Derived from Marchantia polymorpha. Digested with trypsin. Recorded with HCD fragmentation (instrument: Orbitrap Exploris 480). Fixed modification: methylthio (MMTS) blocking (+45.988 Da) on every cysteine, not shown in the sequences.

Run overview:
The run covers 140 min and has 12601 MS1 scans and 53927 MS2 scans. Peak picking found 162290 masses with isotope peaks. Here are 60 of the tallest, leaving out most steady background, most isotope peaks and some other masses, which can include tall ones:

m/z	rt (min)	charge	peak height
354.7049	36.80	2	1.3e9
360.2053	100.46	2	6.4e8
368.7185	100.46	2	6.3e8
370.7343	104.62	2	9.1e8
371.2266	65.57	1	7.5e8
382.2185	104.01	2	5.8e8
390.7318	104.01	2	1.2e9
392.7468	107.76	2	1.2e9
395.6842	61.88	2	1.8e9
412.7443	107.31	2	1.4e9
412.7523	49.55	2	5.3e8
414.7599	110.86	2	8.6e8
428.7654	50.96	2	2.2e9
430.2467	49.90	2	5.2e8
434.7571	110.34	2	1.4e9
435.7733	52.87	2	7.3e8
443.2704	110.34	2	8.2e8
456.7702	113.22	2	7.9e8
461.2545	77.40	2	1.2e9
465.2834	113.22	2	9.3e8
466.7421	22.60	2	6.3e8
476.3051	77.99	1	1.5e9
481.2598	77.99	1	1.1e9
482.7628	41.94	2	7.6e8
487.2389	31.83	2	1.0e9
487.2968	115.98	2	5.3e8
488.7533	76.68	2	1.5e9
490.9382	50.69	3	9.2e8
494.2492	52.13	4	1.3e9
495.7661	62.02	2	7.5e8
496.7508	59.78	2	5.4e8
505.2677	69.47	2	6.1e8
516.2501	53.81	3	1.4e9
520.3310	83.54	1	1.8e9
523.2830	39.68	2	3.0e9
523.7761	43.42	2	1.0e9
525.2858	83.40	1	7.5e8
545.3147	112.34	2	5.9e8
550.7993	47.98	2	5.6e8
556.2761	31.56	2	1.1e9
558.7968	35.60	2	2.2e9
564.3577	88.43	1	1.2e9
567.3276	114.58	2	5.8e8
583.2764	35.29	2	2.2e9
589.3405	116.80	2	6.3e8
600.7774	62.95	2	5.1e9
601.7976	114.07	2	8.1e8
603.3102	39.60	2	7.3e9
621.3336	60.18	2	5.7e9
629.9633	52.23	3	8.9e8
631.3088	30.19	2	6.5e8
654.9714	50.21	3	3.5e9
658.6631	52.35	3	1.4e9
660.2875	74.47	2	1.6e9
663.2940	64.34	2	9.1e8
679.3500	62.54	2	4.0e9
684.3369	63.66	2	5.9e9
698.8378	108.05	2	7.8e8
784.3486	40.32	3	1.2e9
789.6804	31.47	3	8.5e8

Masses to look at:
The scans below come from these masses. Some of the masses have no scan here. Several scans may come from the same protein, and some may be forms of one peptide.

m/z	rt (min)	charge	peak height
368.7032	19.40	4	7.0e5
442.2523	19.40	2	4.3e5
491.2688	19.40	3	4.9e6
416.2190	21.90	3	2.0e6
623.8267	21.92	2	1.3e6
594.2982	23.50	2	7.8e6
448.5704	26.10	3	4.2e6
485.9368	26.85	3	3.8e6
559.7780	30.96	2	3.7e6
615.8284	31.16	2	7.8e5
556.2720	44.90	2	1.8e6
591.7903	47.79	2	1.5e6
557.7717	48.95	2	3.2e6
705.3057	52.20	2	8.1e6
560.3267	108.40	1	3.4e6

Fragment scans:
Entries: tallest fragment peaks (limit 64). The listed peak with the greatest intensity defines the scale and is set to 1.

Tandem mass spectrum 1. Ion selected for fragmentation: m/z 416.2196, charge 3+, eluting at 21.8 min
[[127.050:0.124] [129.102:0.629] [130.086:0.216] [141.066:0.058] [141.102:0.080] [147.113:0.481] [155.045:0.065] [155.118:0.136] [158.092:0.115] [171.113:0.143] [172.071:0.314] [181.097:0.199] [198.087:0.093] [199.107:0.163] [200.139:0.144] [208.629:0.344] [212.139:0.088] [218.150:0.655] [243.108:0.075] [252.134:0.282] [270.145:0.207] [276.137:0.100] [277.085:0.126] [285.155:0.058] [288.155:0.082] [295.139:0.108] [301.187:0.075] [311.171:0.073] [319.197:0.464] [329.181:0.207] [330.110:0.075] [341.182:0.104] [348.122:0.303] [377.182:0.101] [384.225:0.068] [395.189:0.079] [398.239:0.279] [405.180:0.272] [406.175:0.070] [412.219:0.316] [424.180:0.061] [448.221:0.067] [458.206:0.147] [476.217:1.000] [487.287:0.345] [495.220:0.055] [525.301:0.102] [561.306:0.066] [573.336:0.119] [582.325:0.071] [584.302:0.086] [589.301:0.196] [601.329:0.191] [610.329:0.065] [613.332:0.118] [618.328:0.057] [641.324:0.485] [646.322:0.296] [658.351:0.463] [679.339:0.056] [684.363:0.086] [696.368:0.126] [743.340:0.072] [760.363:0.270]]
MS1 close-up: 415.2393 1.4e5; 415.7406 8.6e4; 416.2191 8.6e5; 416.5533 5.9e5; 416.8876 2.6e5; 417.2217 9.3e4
Sequence: KM[+15.9949]EALGNAPTAK
Probability correct: 99%
From: FK506-binding protein (Mp_5g18010, A0AAF6BJJ2)
Labelled peaks: y1-H2O+ at 129.102, y1-NH3+ at 130.086, y1+ at 147.113, int LG at 171.113, int GN at 172.071, int PT-H2O at 181.097, int PT at 199.107, y2-H2O+ at 200.139, y4++ at 208.629, b2-CH4SO+ at 212.139, y2+ at 218.150, int GNA at 243.108, int APT-H2O at 252.134, int APT at 270.145, b2+ at 276.137, int M[+15.9949]E at 277.085, int LGN at 285.155, y3-H2O+ at 301.187, y3+ at 319.197, int M[+15.9949]EA-H2O at 330.110, b3-CH4SO+ at 341.182, int M[+15.9949]EA at 348.122, a3+ at 377.182, y4-H2O+ at 398.239, b3+ at 405.180, b4-CH4SO+ at 412.219, a4+ at 448.221, b4-H2O+ at 458.206, b4+ at 476.217, y5+ at 487.287, b5-CH4SO+ at 525.301, a5+ at 561.306, b6-CH4SO+ at 582.325, y6-NH3+ at 584.302, b5+ at 589.301, y6+ at 601.329, a6+ at 618.328, y7-NH3+ at 641.324, b6+ at 646.322, y7+ at 658.351, b7-CH4SO+ at 696.368, b7-NH3+ at 743.340, b7+ at 760.363

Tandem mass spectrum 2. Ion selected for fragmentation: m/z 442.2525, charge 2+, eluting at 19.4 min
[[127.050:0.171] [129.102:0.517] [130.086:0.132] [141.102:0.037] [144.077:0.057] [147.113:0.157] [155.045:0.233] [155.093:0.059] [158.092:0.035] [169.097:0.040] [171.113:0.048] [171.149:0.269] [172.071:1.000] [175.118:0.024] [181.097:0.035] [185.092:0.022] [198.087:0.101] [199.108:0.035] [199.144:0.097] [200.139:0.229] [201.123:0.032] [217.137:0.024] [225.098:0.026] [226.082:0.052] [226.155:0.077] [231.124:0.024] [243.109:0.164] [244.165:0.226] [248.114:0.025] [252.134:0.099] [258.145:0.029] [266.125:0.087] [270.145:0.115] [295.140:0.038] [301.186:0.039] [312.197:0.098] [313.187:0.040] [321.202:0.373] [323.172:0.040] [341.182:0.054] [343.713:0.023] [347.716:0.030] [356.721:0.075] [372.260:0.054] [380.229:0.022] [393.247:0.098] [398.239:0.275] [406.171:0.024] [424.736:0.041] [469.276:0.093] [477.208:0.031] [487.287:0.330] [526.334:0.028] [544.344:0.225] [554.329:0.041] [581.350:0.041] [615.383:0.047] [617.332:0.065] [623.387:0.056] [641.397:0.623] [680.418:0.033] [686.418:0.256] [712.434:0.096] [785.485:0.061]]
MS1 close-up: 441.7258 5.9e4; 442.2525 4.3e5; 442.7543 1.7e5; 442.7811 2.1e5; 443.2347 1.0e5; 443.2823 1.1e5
Sequence: GNAPTAKPK
Probability correct: 99%
From: FK506-binding protein (Mp_5g18010, A0AAF6BJJ2)
Labelled peaks: y1-H2O+ at 129.102, y1-NH3+ at 130.086, int AP-CO at 141.102, a2+ at 144.077, y1+ at 147.113, b2-NH3+ at 155.045, int AP at 169.097, int PT-CO at 171.113, b2+ at 172.071, int PT-H2O at 181.097, int PT at 199.108, int AK at 200.139, b3-H2O+ at 225.098, b3-NH3+ at 226.082, y2-H2O+ at 226.155, b3+ at 243.109, y2+ at 244.165, int APT-H2O at 252.134, int APT at 270.145, int TAK at 301.186, y6-H2O++ at 312.197, y6++ at 321.202, int APTA at 341.182, y7-H2O++ at 347.716, y7++ at 356.721, y3+ at 372.260, int PTAK at 398.239, y5-H2O+ at 526.334, y5+ at 544.344, y6-H2O+ at 623.387, y6+ at 641.397, y7+ at 712.434

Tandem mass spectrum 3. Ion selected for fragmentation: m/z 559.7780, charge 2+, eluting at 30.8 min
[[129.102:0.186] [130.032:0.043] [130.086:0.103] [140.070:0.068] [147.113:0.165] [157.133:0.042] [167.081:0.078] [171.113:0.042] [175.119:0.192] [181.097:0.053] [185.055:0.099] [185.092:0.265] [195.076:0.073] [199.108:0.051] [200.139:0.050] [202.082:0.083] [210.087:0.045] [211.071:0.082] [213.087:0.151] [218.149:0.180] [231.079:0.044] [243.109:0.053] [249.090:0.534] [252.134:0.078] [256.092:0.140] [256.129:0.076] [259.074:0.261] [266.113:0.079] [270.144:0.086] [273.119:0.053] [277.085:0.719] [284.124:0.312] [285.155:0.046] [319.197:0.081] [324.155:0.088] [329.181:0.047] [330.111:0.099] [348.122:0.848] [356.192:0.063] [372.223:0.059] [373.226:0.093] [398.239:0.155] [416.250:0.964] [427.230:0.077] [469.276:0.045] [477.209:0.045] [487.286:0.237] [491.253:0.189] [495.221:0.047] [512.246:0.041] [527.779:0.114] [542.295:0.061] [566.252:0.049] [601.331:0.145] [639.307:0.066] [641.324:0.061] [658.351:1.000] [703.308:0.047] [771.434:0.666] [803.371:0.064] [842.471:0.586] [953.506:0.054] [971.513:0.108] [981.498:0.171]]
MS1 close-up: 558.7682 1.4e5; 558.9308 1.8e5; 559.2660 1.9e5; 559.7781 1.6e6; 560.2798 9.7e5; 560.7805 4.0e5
Compared with scan 1, this peptide measures about 128.10 Da lighter. Recurring here: scan 1's y1+, y2+, y3+, y5+, y6+ and y7+. Moved by the same mass: that scan's b3+ to 277.085 (b2+ here), b4+ to 348.122 (b3+ here).
Sequence: M[+15.9949]EALGNAPTAK
Probability correct: 99%
From: FK506-binding protein (Mp_5g18010, A0AAF6BJJ2)
Labelled peaks: y1-H2O+ at 129.102, y1-NH3+ at 130.086, y1+ at 147.113, int LG at 171.113, int PT-H2O at 181.097, int PT at 199.108, y2-H2O+ at 200.139, b2-CH4SO+ at 213.087, y2+ at 218.149, int GNA at 243.109, a2+ at 249.090, int APT-H2O at 252.134, b2-H2O+ at 259.074, int APT at 270.144, b2+ at 277.085, b3-CH4SO+ at 284.124, int LGN at 285.155, y3+ at 319.197, b3-H2O+ at 330.111, b3+ at 348.122, int ALGN at 356.192, y4-H2O+ at 398.239, y4+ at 416.250, y5-H2O+ at 469.276, y5+ at 487.286, precursor-CH4SO++ at 527.779, y6+ at 601.331, b7-CH4SO+ at 639.307, y7-NH3+ at 641.324, y7+ at 658.351, b7+ at 703.308, y8+ at 771.434, y9+ at 842.471, y10-H2O+ at 953.506, y10+ at 971.513

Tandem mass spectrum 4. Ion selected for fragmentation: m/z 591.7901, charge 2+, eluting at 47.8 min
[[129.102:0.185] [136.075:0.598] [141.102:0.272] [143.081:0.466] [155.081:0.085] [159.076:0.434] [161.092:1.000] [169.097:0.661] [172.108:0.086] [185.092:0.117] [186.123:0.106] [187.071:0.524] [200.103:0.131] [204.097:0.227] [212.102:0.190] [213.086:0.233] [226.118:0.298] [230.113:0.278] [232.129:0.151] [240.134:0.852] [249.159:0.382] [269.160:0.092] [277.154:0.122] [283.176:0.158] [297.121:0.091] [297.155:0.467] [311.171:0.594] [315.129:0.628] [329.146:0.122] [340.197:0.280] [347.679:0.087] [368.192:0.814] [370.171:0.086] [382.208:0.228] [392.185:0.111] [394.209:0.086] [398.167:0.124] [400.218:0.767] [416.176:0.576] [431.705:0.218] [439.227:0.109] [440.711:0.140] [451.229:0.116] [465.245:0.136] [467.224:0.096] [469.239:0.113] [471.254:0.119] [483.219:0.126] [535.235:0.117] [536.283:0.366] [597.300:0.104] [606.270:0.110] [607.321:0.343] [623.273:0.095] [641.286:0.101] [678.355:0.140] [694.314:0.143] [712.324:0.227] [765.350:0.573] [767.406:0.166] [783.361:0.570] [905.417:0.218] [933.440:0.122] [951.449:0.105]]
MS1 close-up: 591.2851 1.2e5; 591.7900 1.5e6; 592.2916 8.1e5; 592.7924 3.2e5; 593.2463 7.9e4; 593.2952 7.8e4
Sequence: DAQTPGAAAPAAAA
Probability correct: 99%
From: FK506-binding protein (Mp_5g18010, A0AAF6BJJ2)
Labelled peaks: y2-H2O+ at 143.081, a2+ at 159.076, y2+ at 161.092, b2+ at 187.071, int GAA at 200.103, int PGA at 226.118, y3+ at 232.129, int AAP at 240.134, b3-H2O+ at 297.121, int PGAA at 297.155, int AAAP at 311.171, b3+ at 315.129, int PGAAA at 368.192, b4-H2O+ at 398.167, y5+ at 400.218, b4+ at 416.176, int PGAAAP at 465.245, y6+ at 471.254, b7-H2O+ at 623.273, b7+ at 641.286, b8-H2O+ at 694.314, b8+ at 712.324, b9-H2O+ at 765.350, y10+ at 767.406, b9+ at 783.361, b11-H2O+ at 933.440, b11+ at 951.449

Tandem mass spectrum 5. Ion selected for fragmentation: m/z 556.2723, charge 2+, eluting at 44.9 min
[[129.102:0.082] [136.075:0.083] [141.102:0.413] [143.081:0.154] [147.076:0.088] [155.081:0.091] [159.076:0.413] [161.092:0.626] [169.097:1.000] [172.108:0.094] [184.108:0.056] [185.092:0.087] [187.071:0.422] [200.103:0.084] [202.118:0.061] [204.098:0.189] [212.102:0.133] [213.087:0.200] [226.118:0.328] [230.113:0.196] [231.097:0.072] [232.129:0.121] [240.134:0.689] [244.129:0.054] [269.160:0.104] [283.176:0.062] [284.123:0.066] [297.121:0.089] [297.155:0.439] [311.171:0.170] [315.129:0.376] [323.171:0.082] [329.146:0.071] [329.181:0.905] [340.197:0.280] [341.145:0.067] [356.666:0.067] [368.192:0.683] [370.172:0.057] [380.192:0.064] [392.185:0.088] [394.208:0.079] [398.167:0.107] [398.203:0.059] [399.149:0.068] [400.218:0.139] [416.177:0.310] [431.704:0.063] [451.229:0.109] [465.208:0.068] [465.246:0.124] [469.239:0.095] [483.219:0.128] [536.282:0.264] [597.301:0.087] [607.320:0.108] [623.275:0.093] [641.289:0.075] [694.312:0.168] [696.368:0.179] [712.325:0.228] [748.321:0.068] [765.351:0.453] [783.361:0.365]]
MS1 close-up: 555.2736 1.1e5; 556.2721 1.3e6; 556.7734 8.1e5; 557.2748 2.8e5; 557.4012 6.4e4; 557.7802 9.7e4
Compared with scan 4, this peptide measures about 71.04 Da lighter. The peaks in common include that scan's b2+, b3+, b4+, b7+, b8+, b9+, y2+ and y3+. Moved by the same mass: that scan's y5+ to 329.181 (y4+ here), y6+ to 400.218 (y5+ here), y10+ to 696.368 (y9+ here).
Sequence: DAQTPGAAAPAAA
Probability correct: 99%
From: FK506-binding protein (Mp_5g18010, A0AAF6BJJ2)
Labelled peaks: int AP-CO at 141.102, y2-H2O+ at 143.081, int PG at 155.081, a2+ at 159.076, y2+ at 161.092, int AP at 169.097, int AQ-CO at 172.108, b2+ at 187.071, int AQ at 200.103, int QT-CO at 202.118, int QT-H2O at 212.102, int PGA at 226.118, int QT at 230.113, y3+ at 232.129, int AAP at 240.134, b3-H2O+ at 297.121, int PGAA at 297.155, y4-H2O+ at 311.171, b3+ at 315.129, y4+ at 329.181, int PGAAA at 368.192, b4-H2O+ at 398.167, int AQTP at 398.203, b4-NH3+ at 399.149, y5+ at 400.218, b4+ at 416.177, int PGAAAP at 465.246, b7-H2O+ at 623.275, b7+ at 641.289, b8-H2O+ at 694.312, y9+ at 696.368, b8+ at 712.325, b9-H2O+ at 765.351, b9+ at 783.361

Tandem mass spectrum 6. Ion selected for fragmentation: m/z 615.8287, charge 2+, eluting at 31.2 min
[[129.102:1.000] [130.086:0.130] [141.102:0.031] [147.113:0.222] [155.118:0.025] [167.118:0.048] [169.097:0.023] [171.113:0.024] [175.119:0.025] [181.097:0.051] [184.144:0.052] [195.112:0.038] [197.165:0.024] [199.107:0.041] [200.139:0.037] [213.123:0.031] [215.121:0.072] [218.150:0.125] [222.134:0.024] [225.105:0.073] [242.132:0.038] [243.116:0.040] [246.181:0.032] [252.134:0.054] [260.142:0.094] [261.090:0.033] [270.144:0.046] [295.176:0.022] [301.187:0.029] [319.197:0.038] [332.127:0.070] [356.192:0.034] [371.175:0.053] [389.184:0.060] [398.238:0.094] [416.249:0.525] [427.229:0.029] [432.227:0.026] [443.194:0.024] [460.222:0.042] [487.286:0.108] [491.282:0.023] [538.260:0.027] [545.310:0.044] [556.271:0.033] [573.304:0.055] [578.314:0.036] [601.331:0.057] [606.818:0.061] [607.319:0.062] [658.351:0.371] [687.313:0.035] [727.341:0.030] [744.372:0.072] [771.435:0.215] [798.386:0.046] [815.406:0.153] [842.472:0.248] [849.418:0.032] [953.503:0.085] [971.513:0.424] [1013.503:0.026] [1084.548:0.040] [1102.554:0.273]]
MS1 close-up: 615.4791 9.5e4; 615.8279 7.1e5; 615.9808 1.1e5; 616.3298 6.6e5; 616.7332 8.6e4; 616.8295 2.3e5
Relative to scan 1, this peptide measures about 15.99 Da lighter. Recurring here: that scan's y1+, y2+, y3+, y5+, y6+ and y7+. Shifted by that mass: that scan's b2+ to 260.142, b3+ to 389.184, b4+ to 460.222, b5+ to 573.304, b7+ to 744.372.
Sequence: KMEALGNAPTAK
Probability correct: 99%
From: FK506-binding protein (Mp_5g18010, A0AAF6BJJ2)
Labelled peaks: y1-H2O+ at 129.102, y1-NH3+ at 130.086, int AP-CO at 141.102, y1+ at 147.113, int AP at 169.097, int LG at 171.113, int PT-H2O at 181.097, int PT at 199.107, y2-H2O+ at 200.139, y2+ at 218.150, b2-H2O+ at 242.132, b2-NH3+ at 243.116, int APT-H2O at 252.134, b2+ at 260.142, int ME at 261.090, int APT at 270.144, y3-H2O+ at 301.187, y3+ at 319.197, int MEA at 332.127, int ALGN at 356.192, b3-H2O+ at 371.175, b3+ at 389.184, y4-H2O+ at 398.238, y4+ at 416.249, a4+ at 432.227, b4-NH3+ at 443.194, b4+ at 460.222, y5+ at 487.286, a5+ at 545.310, b5+ at 573.304, y6+ at 601.331, precursor-H2O++ at 606.818, precursor-NH3++ at 607.319, y7+ at 658.351, b7-NH3+ at 727.341, b7+ at 744.372, y8+ at 771.435, b8-NH3+ at 798.386, b8+ at 815.406, y9+ at 842.472, y10-H2O+ at 953.503, y10+ at 971.513, b10+ at 1013.503, b11+ at 1084.548, y11+ at 1102.554

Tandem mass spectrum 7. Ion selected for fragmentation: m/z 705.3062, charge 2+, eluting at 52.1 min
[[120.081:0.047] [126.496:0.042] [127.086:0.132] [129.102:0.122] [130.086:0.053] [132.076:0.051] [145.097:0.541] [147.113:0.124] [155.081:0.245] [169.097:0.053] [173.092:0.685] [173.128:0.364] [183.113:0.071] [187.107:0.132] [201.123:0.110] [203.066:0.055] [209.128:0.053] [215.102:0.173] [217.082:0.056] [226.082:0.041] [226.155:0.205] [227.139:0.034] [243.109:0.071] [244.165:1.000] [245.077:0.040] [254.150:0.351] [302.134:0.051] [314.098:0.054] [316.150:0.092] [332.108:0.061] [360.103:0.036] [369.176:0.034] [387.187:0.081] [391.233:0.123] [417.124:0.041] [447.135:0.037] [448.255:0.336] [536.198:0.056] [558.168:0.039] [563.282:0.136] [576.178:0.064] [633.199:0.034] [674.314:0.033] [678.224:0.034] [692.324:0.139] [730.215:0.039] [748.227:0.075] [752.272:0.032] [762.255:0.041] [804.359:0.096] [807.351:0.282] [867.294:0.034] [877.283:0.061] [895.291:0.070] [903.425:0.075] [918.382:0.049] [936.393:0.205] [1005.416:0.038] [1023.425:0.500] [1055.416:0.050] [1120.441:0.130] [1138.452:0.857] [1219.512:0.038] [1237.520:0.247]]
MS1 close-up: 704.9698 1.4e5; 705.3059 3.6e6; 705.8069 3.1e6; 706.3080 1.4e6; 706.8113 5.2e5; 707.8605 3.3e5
Sequence: ATVDSEDEDGFPK
Probability correct: 99%
From: FK506-binding protein (Mp_5g18010, A0AAF6BJJ2)
Labelled peaks: imm F at 120.081, y1-H2O+ at 129.102, y1-NH3+ at 130.086, a2+ at 145.097, y1+ at 147.113, b2-H2O+ at 155.081, b2+ at 173.092, int TV-CO at 173.128, int TV-H2O at 183.113, int VD-CO at 187.107, int TV at 201.123, int DS at 203.066, int VD at 215.102, int SE at 217.082, y2-H2O+ at 226.155, y2-NH3+ at 227.139, y2+ at 244.165, int ED at 245.077, b3-H2O+ at 254.150, int VDS at 302.134, int DSE-H2O at 314.098, int TVD at 316.150, int DSE at 332.108, int DED at 360.103, b4-H2O+ at 369.176, b4+ at 387.187, y3+ at 391.233, int DEDG at 417.124, int DSED at 447.135, y4+ at 448.255, y5+ at 563.282, y6-H2O+ at 674.314, y6+ at 692.324, y7+ at 807.351, y8-H2O+ at 918.382, y8+ at 936.393, y9-H2O+ at 1005.416, y9+ at 1023.425, y10-H2O+ at 1120.441, y10+ at 1138.452, y11-H2O+ at 1219.512, y11+ at 1237.520

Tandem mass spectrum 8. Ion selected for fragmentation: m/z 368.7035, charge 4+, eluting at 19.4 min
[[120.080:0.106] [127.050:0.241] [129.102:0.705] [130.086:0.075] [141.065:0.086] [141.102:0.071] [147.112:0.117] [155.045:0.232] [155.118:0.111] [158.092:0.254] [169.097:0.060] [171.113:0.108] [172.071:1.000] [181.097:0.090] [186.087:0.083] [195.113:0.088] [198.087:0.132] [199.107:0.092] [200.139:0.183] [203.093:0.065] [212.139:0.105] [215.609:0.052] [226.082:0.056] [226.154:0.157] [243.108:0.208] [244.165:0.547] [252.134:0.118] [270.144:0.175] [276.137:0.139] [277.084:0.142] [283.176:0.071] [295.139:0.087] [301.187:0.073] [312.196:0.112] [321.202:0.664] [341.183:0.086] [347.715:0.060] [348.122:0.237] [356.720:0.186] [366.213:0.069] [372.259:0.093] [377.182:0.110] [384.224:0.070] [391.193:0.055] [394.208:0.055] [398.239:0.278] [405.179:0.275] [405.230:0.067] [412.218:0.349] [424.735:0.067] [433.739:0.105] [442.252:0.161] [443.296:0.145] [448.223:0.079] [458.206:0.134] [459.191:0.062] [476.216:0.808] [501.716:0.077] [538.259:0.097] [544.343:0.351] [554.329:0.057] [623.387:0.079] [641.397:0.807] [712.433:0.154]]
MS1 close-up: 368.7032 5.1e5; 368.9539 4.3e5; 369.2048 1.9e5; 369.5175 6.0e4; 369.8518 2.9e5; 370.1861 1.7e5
Relative to scan 1, this peptide measures about 225.15 Da heavier. Shared peaks include that scan's b2+, b3+, b4+ and y1+. Shifted by that mass, divided by the ion's charge: scan 1's y2+ to 443.296 (y4+ here), y3+ to 544.343 (y5+ here), y4++ to 321.202 (y6++ here), y5+ to 712.433 (y7+ here).
Sequence: KM[+15.9949]EALGNAPTAKPK
Probability correct: 99%
From: FK506-binding protein (Mp_5g18010, A0AAF6BJJ2)
Labelled peaks: y1-H2O+ at 129.102, y1-NH3+ at 130.086, int AP-CO at 141.102, y1+ at 147.112, int NA-CO at 158.092, int AP at 169.097, int LG at 171.113, int GN at 172.071, int PT-H2O at 181.097, int NA at 186.087, int PT at 199.107, int AK at 200.139, b3++ at 203.093, b2-CH4SO+ at 212.139, y2-H2O+ at 226.154, int GNA at 243.108, y2+ at 244.165, int APT-H2O at 252.134, int APT at 270.144, b2+ at 276.137, int M[+15.9949]E at 277.084, int TAK-H2O at 283.176, int TAK at 301.187, y6-H2O++ at 312.196, y6++ at 321.202, b3-CH4SO+ at 341.183, y7-H2O++ at 347.715, int M[+15.9949]EA at 348.122, y7++ at 356.720, y3+ at 372.259, a3+ at 377.182, int PTAK at 398.239, b3+ at 405.179, y8-NH3++ at 405.230, b4-CH4SO+ at 412.218, y9-NH3++ at 433.739, y9++ at 442.252, y4+ at 443.296, a4+ at 448.223, b4-H2O+ at 458.206, b4-NH3+ at 459.191, b4+ at 476.216, y5+ at 544.343, y6-H2O+ at 623.387, y6+ at 641.397, y7+ at 712.433

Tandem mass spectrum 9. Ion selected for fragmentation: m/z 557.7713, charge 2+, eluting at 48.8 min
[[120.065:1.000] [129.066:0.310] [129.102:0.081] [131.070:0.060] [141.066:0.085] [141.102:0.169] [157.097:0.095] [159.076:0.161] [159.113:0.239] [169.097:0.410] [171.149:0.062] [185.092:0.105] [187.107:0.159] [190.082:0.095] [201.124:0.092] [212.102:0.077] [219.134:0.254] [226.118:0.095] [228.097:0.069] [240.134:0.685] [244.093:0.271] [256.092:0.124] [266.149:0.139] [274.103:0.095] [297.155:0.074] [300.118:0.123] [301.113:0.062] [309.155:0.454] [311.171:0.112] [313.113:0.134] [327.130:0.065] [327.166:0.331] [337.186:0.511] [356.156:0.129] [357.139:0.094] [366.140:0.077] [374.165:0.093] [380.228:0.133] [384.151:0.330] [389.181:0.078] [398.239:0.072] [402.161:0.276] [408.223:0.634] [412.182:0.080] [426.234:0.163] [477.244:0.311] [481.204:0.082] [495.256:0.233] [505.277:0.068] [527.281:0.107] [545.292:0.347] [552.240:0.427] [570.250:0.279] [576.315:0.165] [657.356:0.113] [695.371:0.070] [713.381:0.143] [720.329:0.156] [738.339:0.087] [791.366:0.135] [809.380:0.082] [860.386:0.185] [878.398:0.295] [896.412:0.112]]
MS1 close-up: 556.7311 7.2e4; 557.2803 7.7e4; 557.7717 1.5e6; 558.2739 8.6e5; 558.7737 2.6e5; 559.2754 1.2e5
Sequence: GADGTPAPAASVT
Probability correct: 99%
From: FK506-binding protein (Mp_5g18010, A0AAF6BJJ2)
Labelled peaks: y1+ at 120.065, b2+ at 129.066, y2-H2O+ at 201.124, y2+ at 219.134, int APA at 240.134, b3+ at 244.093, int DGT-H2O at 256.092, int PAP at 266.149, int DGT at 274.103, b4+ at 301.113, int APAA at 311.171, int GTPA at 327.166, int PAPA at 337.186, a5+ at 374.165, b5-H2O+ at 384.151, b5+ at 402.161, int PAPAA at 408.223, int PAASV at 426.234, b6-H2O+ at 481.204, int PAPAAS at 495.256, y6-H2O+ at 527.281, y6+ at 545.292, b7-H2O+ at 552.240, b7+ at 570.250, y8-H2O+ at 695.371, y8+ at 713.381, b9-H2O+ at 720.329, b9+ at 738.339, b10-H2O+ at 791.366, b10+ at 809.380, b11-H2O+ at 878.398, b11+ at 896.412

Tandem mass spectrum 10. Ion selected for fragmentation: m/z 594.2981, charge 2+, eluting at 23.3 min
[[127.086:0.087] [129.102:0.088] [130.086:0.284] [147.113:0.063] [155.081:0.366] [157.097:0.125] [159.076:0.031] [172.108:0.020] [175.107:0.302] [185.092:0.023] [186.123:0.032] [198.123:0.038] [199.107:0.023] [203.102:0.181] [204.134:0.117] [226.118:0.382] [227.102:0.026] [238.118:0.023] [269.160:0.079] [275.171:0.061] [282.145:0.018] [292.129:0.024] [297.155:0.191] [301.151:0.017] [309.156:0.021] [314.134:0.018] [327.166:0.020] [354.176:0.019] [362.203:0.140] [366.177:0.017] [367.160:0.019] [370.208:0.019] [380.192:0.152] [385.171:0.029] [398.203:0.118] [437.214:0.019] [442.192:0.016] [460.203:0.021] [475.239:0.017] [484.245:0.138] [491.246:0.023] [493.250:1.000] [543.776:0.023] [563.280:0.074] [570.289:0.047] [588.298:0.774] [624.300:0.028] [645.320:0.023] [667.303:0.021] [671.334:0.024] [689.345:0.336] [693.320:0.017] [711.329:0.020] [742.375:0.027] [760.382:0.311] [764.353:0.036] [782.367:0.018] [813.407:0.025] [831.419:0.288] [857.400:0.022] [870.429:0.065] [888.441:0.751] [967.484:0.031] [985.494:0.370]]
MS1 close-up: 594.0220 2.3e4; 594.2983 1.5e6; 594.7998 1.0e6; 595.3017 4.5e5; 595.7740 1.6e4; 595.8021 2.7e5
Sequence: TTPGAATPESAGK
Probability correct: 99%
From: FK506-binding protein (Mp_5g18010, A0AAF6BJJ2)
Labelled peaks: int PG-CO at 127.086, y1-H2O+ at 129.102, y1-NH3+ at 130.086, y1+ at 147.113, int PG at 155.081, int SA at 159.076, a2+ at 175.107, b2-H2O+ at 185.092, y2-H2O+ at 186.123, int TP at 199.107, b2+ at 203.102, y2+ at 204.134, int PGA at 226.118, int PE at 227.102, y3+ at 275.171, b3-H2O+ at 282.145, int PGAA at 297.155, int GAAT at 301.151, int PES at 314.134, int TPGA at 327.166, y4+ at 362.203, int PESA at 385.171, int PGAAT at 398.203, int PESAG at 442.192, y11-H2O++ at 484.245, y5+ at 491.246, y11++ at 493.250, y12++ at 543.776, y6-H2O+ at 570.289, y6+ at 588.298, y7-H2O+ at 671.334, y7+ at 689.345, y8-H2O+ at 742.375, y8+ at 760.382, y9-H2O+ at 813.407, y9+ at 831.419, y10-H2O+ at 870.429, y10+ at 888.441, y11-H2O+ at 967.484, y11+ at 985.494

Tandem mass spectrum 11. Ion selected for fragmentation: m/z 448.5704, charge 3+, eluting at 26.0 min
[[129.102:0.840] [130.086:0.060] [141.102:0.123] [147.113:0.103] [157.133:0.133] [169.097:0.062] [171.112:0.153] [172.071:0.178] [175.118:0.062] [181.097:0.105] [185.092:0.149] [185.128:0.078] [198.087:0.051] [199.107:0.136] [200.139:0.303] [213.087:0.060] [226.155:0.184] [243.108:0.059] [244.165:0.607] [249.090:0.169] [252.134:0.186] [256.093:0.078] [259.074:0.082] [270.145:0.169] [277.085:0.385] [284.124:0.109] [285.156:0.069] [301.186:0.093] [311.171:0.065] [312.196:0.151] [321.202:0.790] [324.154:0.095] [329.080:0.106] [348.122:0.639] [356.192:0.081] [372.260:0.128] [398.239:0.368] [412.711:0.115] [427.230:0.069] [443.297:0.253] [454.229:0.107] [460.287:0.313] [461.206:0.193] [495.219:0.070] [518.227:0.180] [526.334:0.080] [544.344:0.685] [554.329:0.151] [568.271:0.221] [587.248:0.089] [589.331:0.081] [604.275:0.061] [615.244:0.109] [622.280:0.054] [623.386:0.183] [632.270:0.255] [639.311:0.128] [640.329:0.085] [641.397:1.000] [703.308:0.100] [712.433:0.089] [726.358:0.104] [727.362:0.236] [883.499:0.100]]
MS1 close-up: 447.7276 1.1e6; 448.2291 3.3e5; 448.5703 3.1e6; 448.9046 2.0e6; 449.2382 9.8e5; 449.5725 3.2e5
Relative to scan 8, the neutral mass is about 128.10 Da lighter. The peaks in common include scan 8's y1+, y2+, y3+, y4+, y5+, y6+, y6++ and y7+. Moved by the same mass: that scan's b3+ to 277.085 (b2+ here), b4+ to 348.122 (b3+ here).
Sequence: M[+15.9949]EALGNAPTAKPK
Probability correct: 99%
From: FK506-binding protein (Mp_5g18010, A0AAF6BJJ2)
Labelled peaks: y1-H2O+ at 129.102, y1-NH3+ at 130.086, int AP-CO at 141.102, y1+ at 147.113, int AL-CO at 157.133, int AP at 169.097, int LG at 171.112, int GN at 172.071, int PT-H2O at 181.097, int AL at 185.128, int PT at 199.107, int AK at 200.139, b2-CH4SO+ at 213.087, y2-H2O+ at 226.155, int GNA at 243.108, y2+ at 244.165, a2+ at 249.090, int APT-H2O at 252.134, b2-H2O+ at 259.074, int APT at 270.145, b2+ at 277.085, b3-CH4SO+ at 284.124, int LGN at 285.156, int TAK at 301.186, y6-H2O++ at 312.196, y6++ at 321.202, b3+ at 348.122, int ALGN at 356.192, y3+ at 372.260, int PTAK at 398.239, y4+ at 443.297, b5-CH4SO+ at 454.229, b4+ at 461.206, b5+ at 518.227, y5-H2O+ at 526.334, y5+ at 544.344, b6-CH4SO+ at 568.271, a6+ at 604.275, b6-NH3+ at 615.244, y6-H2O+ at 623.386, b6+ at 632.270, b7-CH4SO+ at 639.311, y6+ at 641.397, b7+ at 703.308, y7+ at 712.433, y9+ at 883.499

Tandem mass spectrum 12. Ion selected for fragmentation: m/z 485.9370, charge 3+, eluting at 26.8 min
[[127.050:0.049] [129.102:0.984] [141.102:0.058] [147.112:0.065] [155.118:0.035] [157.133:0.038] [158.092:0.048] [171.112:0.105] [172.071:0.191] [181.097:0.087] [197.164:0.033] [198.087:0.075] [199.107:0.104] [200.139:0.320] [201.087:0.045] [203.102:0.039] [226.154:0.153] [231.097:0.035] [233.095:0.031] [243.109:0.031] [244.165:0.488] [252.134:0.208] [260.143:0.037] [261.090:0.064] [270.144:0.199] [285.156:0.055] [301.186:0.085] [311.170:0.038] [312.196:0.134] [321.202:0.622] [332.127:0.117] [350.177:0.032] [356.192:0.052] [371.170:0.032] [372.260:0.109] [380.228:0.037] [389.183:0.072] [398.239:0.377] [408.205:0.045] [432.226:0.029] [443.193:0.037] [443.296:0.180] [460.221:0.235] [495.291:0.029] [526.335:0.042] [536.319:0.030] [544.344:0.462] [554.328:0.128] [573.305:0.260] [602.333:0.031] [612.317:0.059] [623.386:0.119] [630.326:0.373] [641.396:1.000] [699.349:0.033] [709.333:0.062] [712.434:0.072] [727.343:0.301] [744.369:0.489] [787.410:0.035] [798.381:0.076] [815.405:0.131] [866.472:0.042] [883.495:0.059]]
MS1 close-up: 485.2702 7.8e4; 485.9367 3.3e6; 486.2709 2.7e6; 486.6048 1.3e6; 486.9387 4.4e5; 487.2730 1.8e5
Relative to scan 8, the neutral mass is about 16.00 Da lighter. The peaks in common include scan 8's y1+, y2+, y3+, y4+, y5+, y6+, y6++ and y7+. Shifted by that mass: scan 8's b2+ to 260.143, b3+ to 389.183, b4+ to 460.221.
Sequence: KMEALGNAPTAKPK
Probability correct: 99%
From: FK506-binding protein (Mp_5g18010, A0AAF6BJJ2)
Labelled peaks: y1-H2O+ at 129.102, y1+ at 147.112, int LG at 171.112, int GN at 172.071, int PT-H2O at 181.097, int PT at 199.107, int AK at 200.139, int EA at 201.087, y2-H2O+ at 226.154, int ME-CO at 233.095, int GNA at 243.109, y2+ at 244.165, int APT-H2O at 252.134, b2+ at 260.143, int ME at 261.090, int APT at 270.144, int LGN at 285.156, int TAK at 301.186, y6-H2O++ at 312.196, y6++ at 321.202, int MEA at 332.127, int ALGN at 356.192, b3-H2O+ at 371.170, y3+ at 372.260, b3+ at 389.183, int PTAK at 398.239, b8++ at 408.205, a4+ at 432.226, b4-NH3+ at 443.193, y4+ at 443.296, b4+ at 460.221, int PTAKP at 495.291, y5-H2O+ at 526.335, y5+ at 544.344, b5+ at 573.305, a6+ at 602.333, b6-H2O+ at 612.317, y6-H2O+ at 623.386, b6+ at 630.326, y6+ at 641.396, y7+ at 712.434, b7-NH3+ at 727.343, b7+ at 744.369, a8+ at 787.410, b8-NH3+ at 798.381, b8+ at 815.405, y9-NH3+ at 866.472, y9+ at 883.495

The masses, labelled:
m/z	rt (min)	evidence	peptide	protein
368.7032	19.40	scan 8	KM[+15.9949]EALGNAPTAKPK	FK506-binding protein (A0AAF6BJJ2)
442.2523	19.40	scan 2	GNAPTAKPK	FK506-binding protein (A0AAF6BJJ2)
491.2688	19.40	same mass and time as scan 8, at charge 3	KM[+15.9949]EALGNAPTAKPK	FK506-binding protein (A0AAF6BJJ2)
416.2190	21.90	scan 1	KM[+15.9949]EALGNAPTAK	FK506-binding protein (A0AAF6BJJ2)
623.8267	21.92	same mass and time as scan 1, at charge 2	KM[+15.9949]EALGNAPTAK	FK506-binding protein (A0AAF6BJJ2)
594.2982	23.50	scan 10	TTPGAATPESAGK	FK506-binding protein (A0AAF6BJJ2)
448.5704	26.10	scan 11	M[+15.9949]EALGNAPTAKPK	FK506-binding protein (A0AAF6BJJ2)
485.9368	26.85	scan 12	KMEALGNAPTAKPK	FK506-binding protein (A0AAF6BJJ2)
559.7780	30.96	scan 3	M[+15.9949]EALGNAPTAK	FK506-binding protein (A0AAF6BJJ2)
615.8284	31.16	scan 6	KMEALGNAPTAK	FK506-binding protein (A0AAF6BJJ2)
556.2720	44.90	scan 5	DAQTPGAAAPAAA	FK506-binding protein (A0AAF6BJJ2)
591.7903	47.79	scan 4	DAQTPGAAAPAAAA	FK506-binding protein (A0AAF6BJJ2)
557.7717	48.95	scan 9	GADGTPAPAASVT	FK506-binding protein (A0AAF6BJJ2)
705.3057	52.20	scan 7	ATVDSEDEDGFPK	FK506-binding protein (A0AAF6BJJ2)
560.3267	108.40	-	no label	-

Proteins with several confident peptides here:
- Scans 1, 2, 3, 4, 5, 6, 7, 8, 9, 10, 11 and 12: 10 peptides of FK506-binding protein (Mp_5g18010, A0AAF6BJJ2). These scans cover residues 179-192, 207-219, 230-255 and 266-279 of its 447 residues.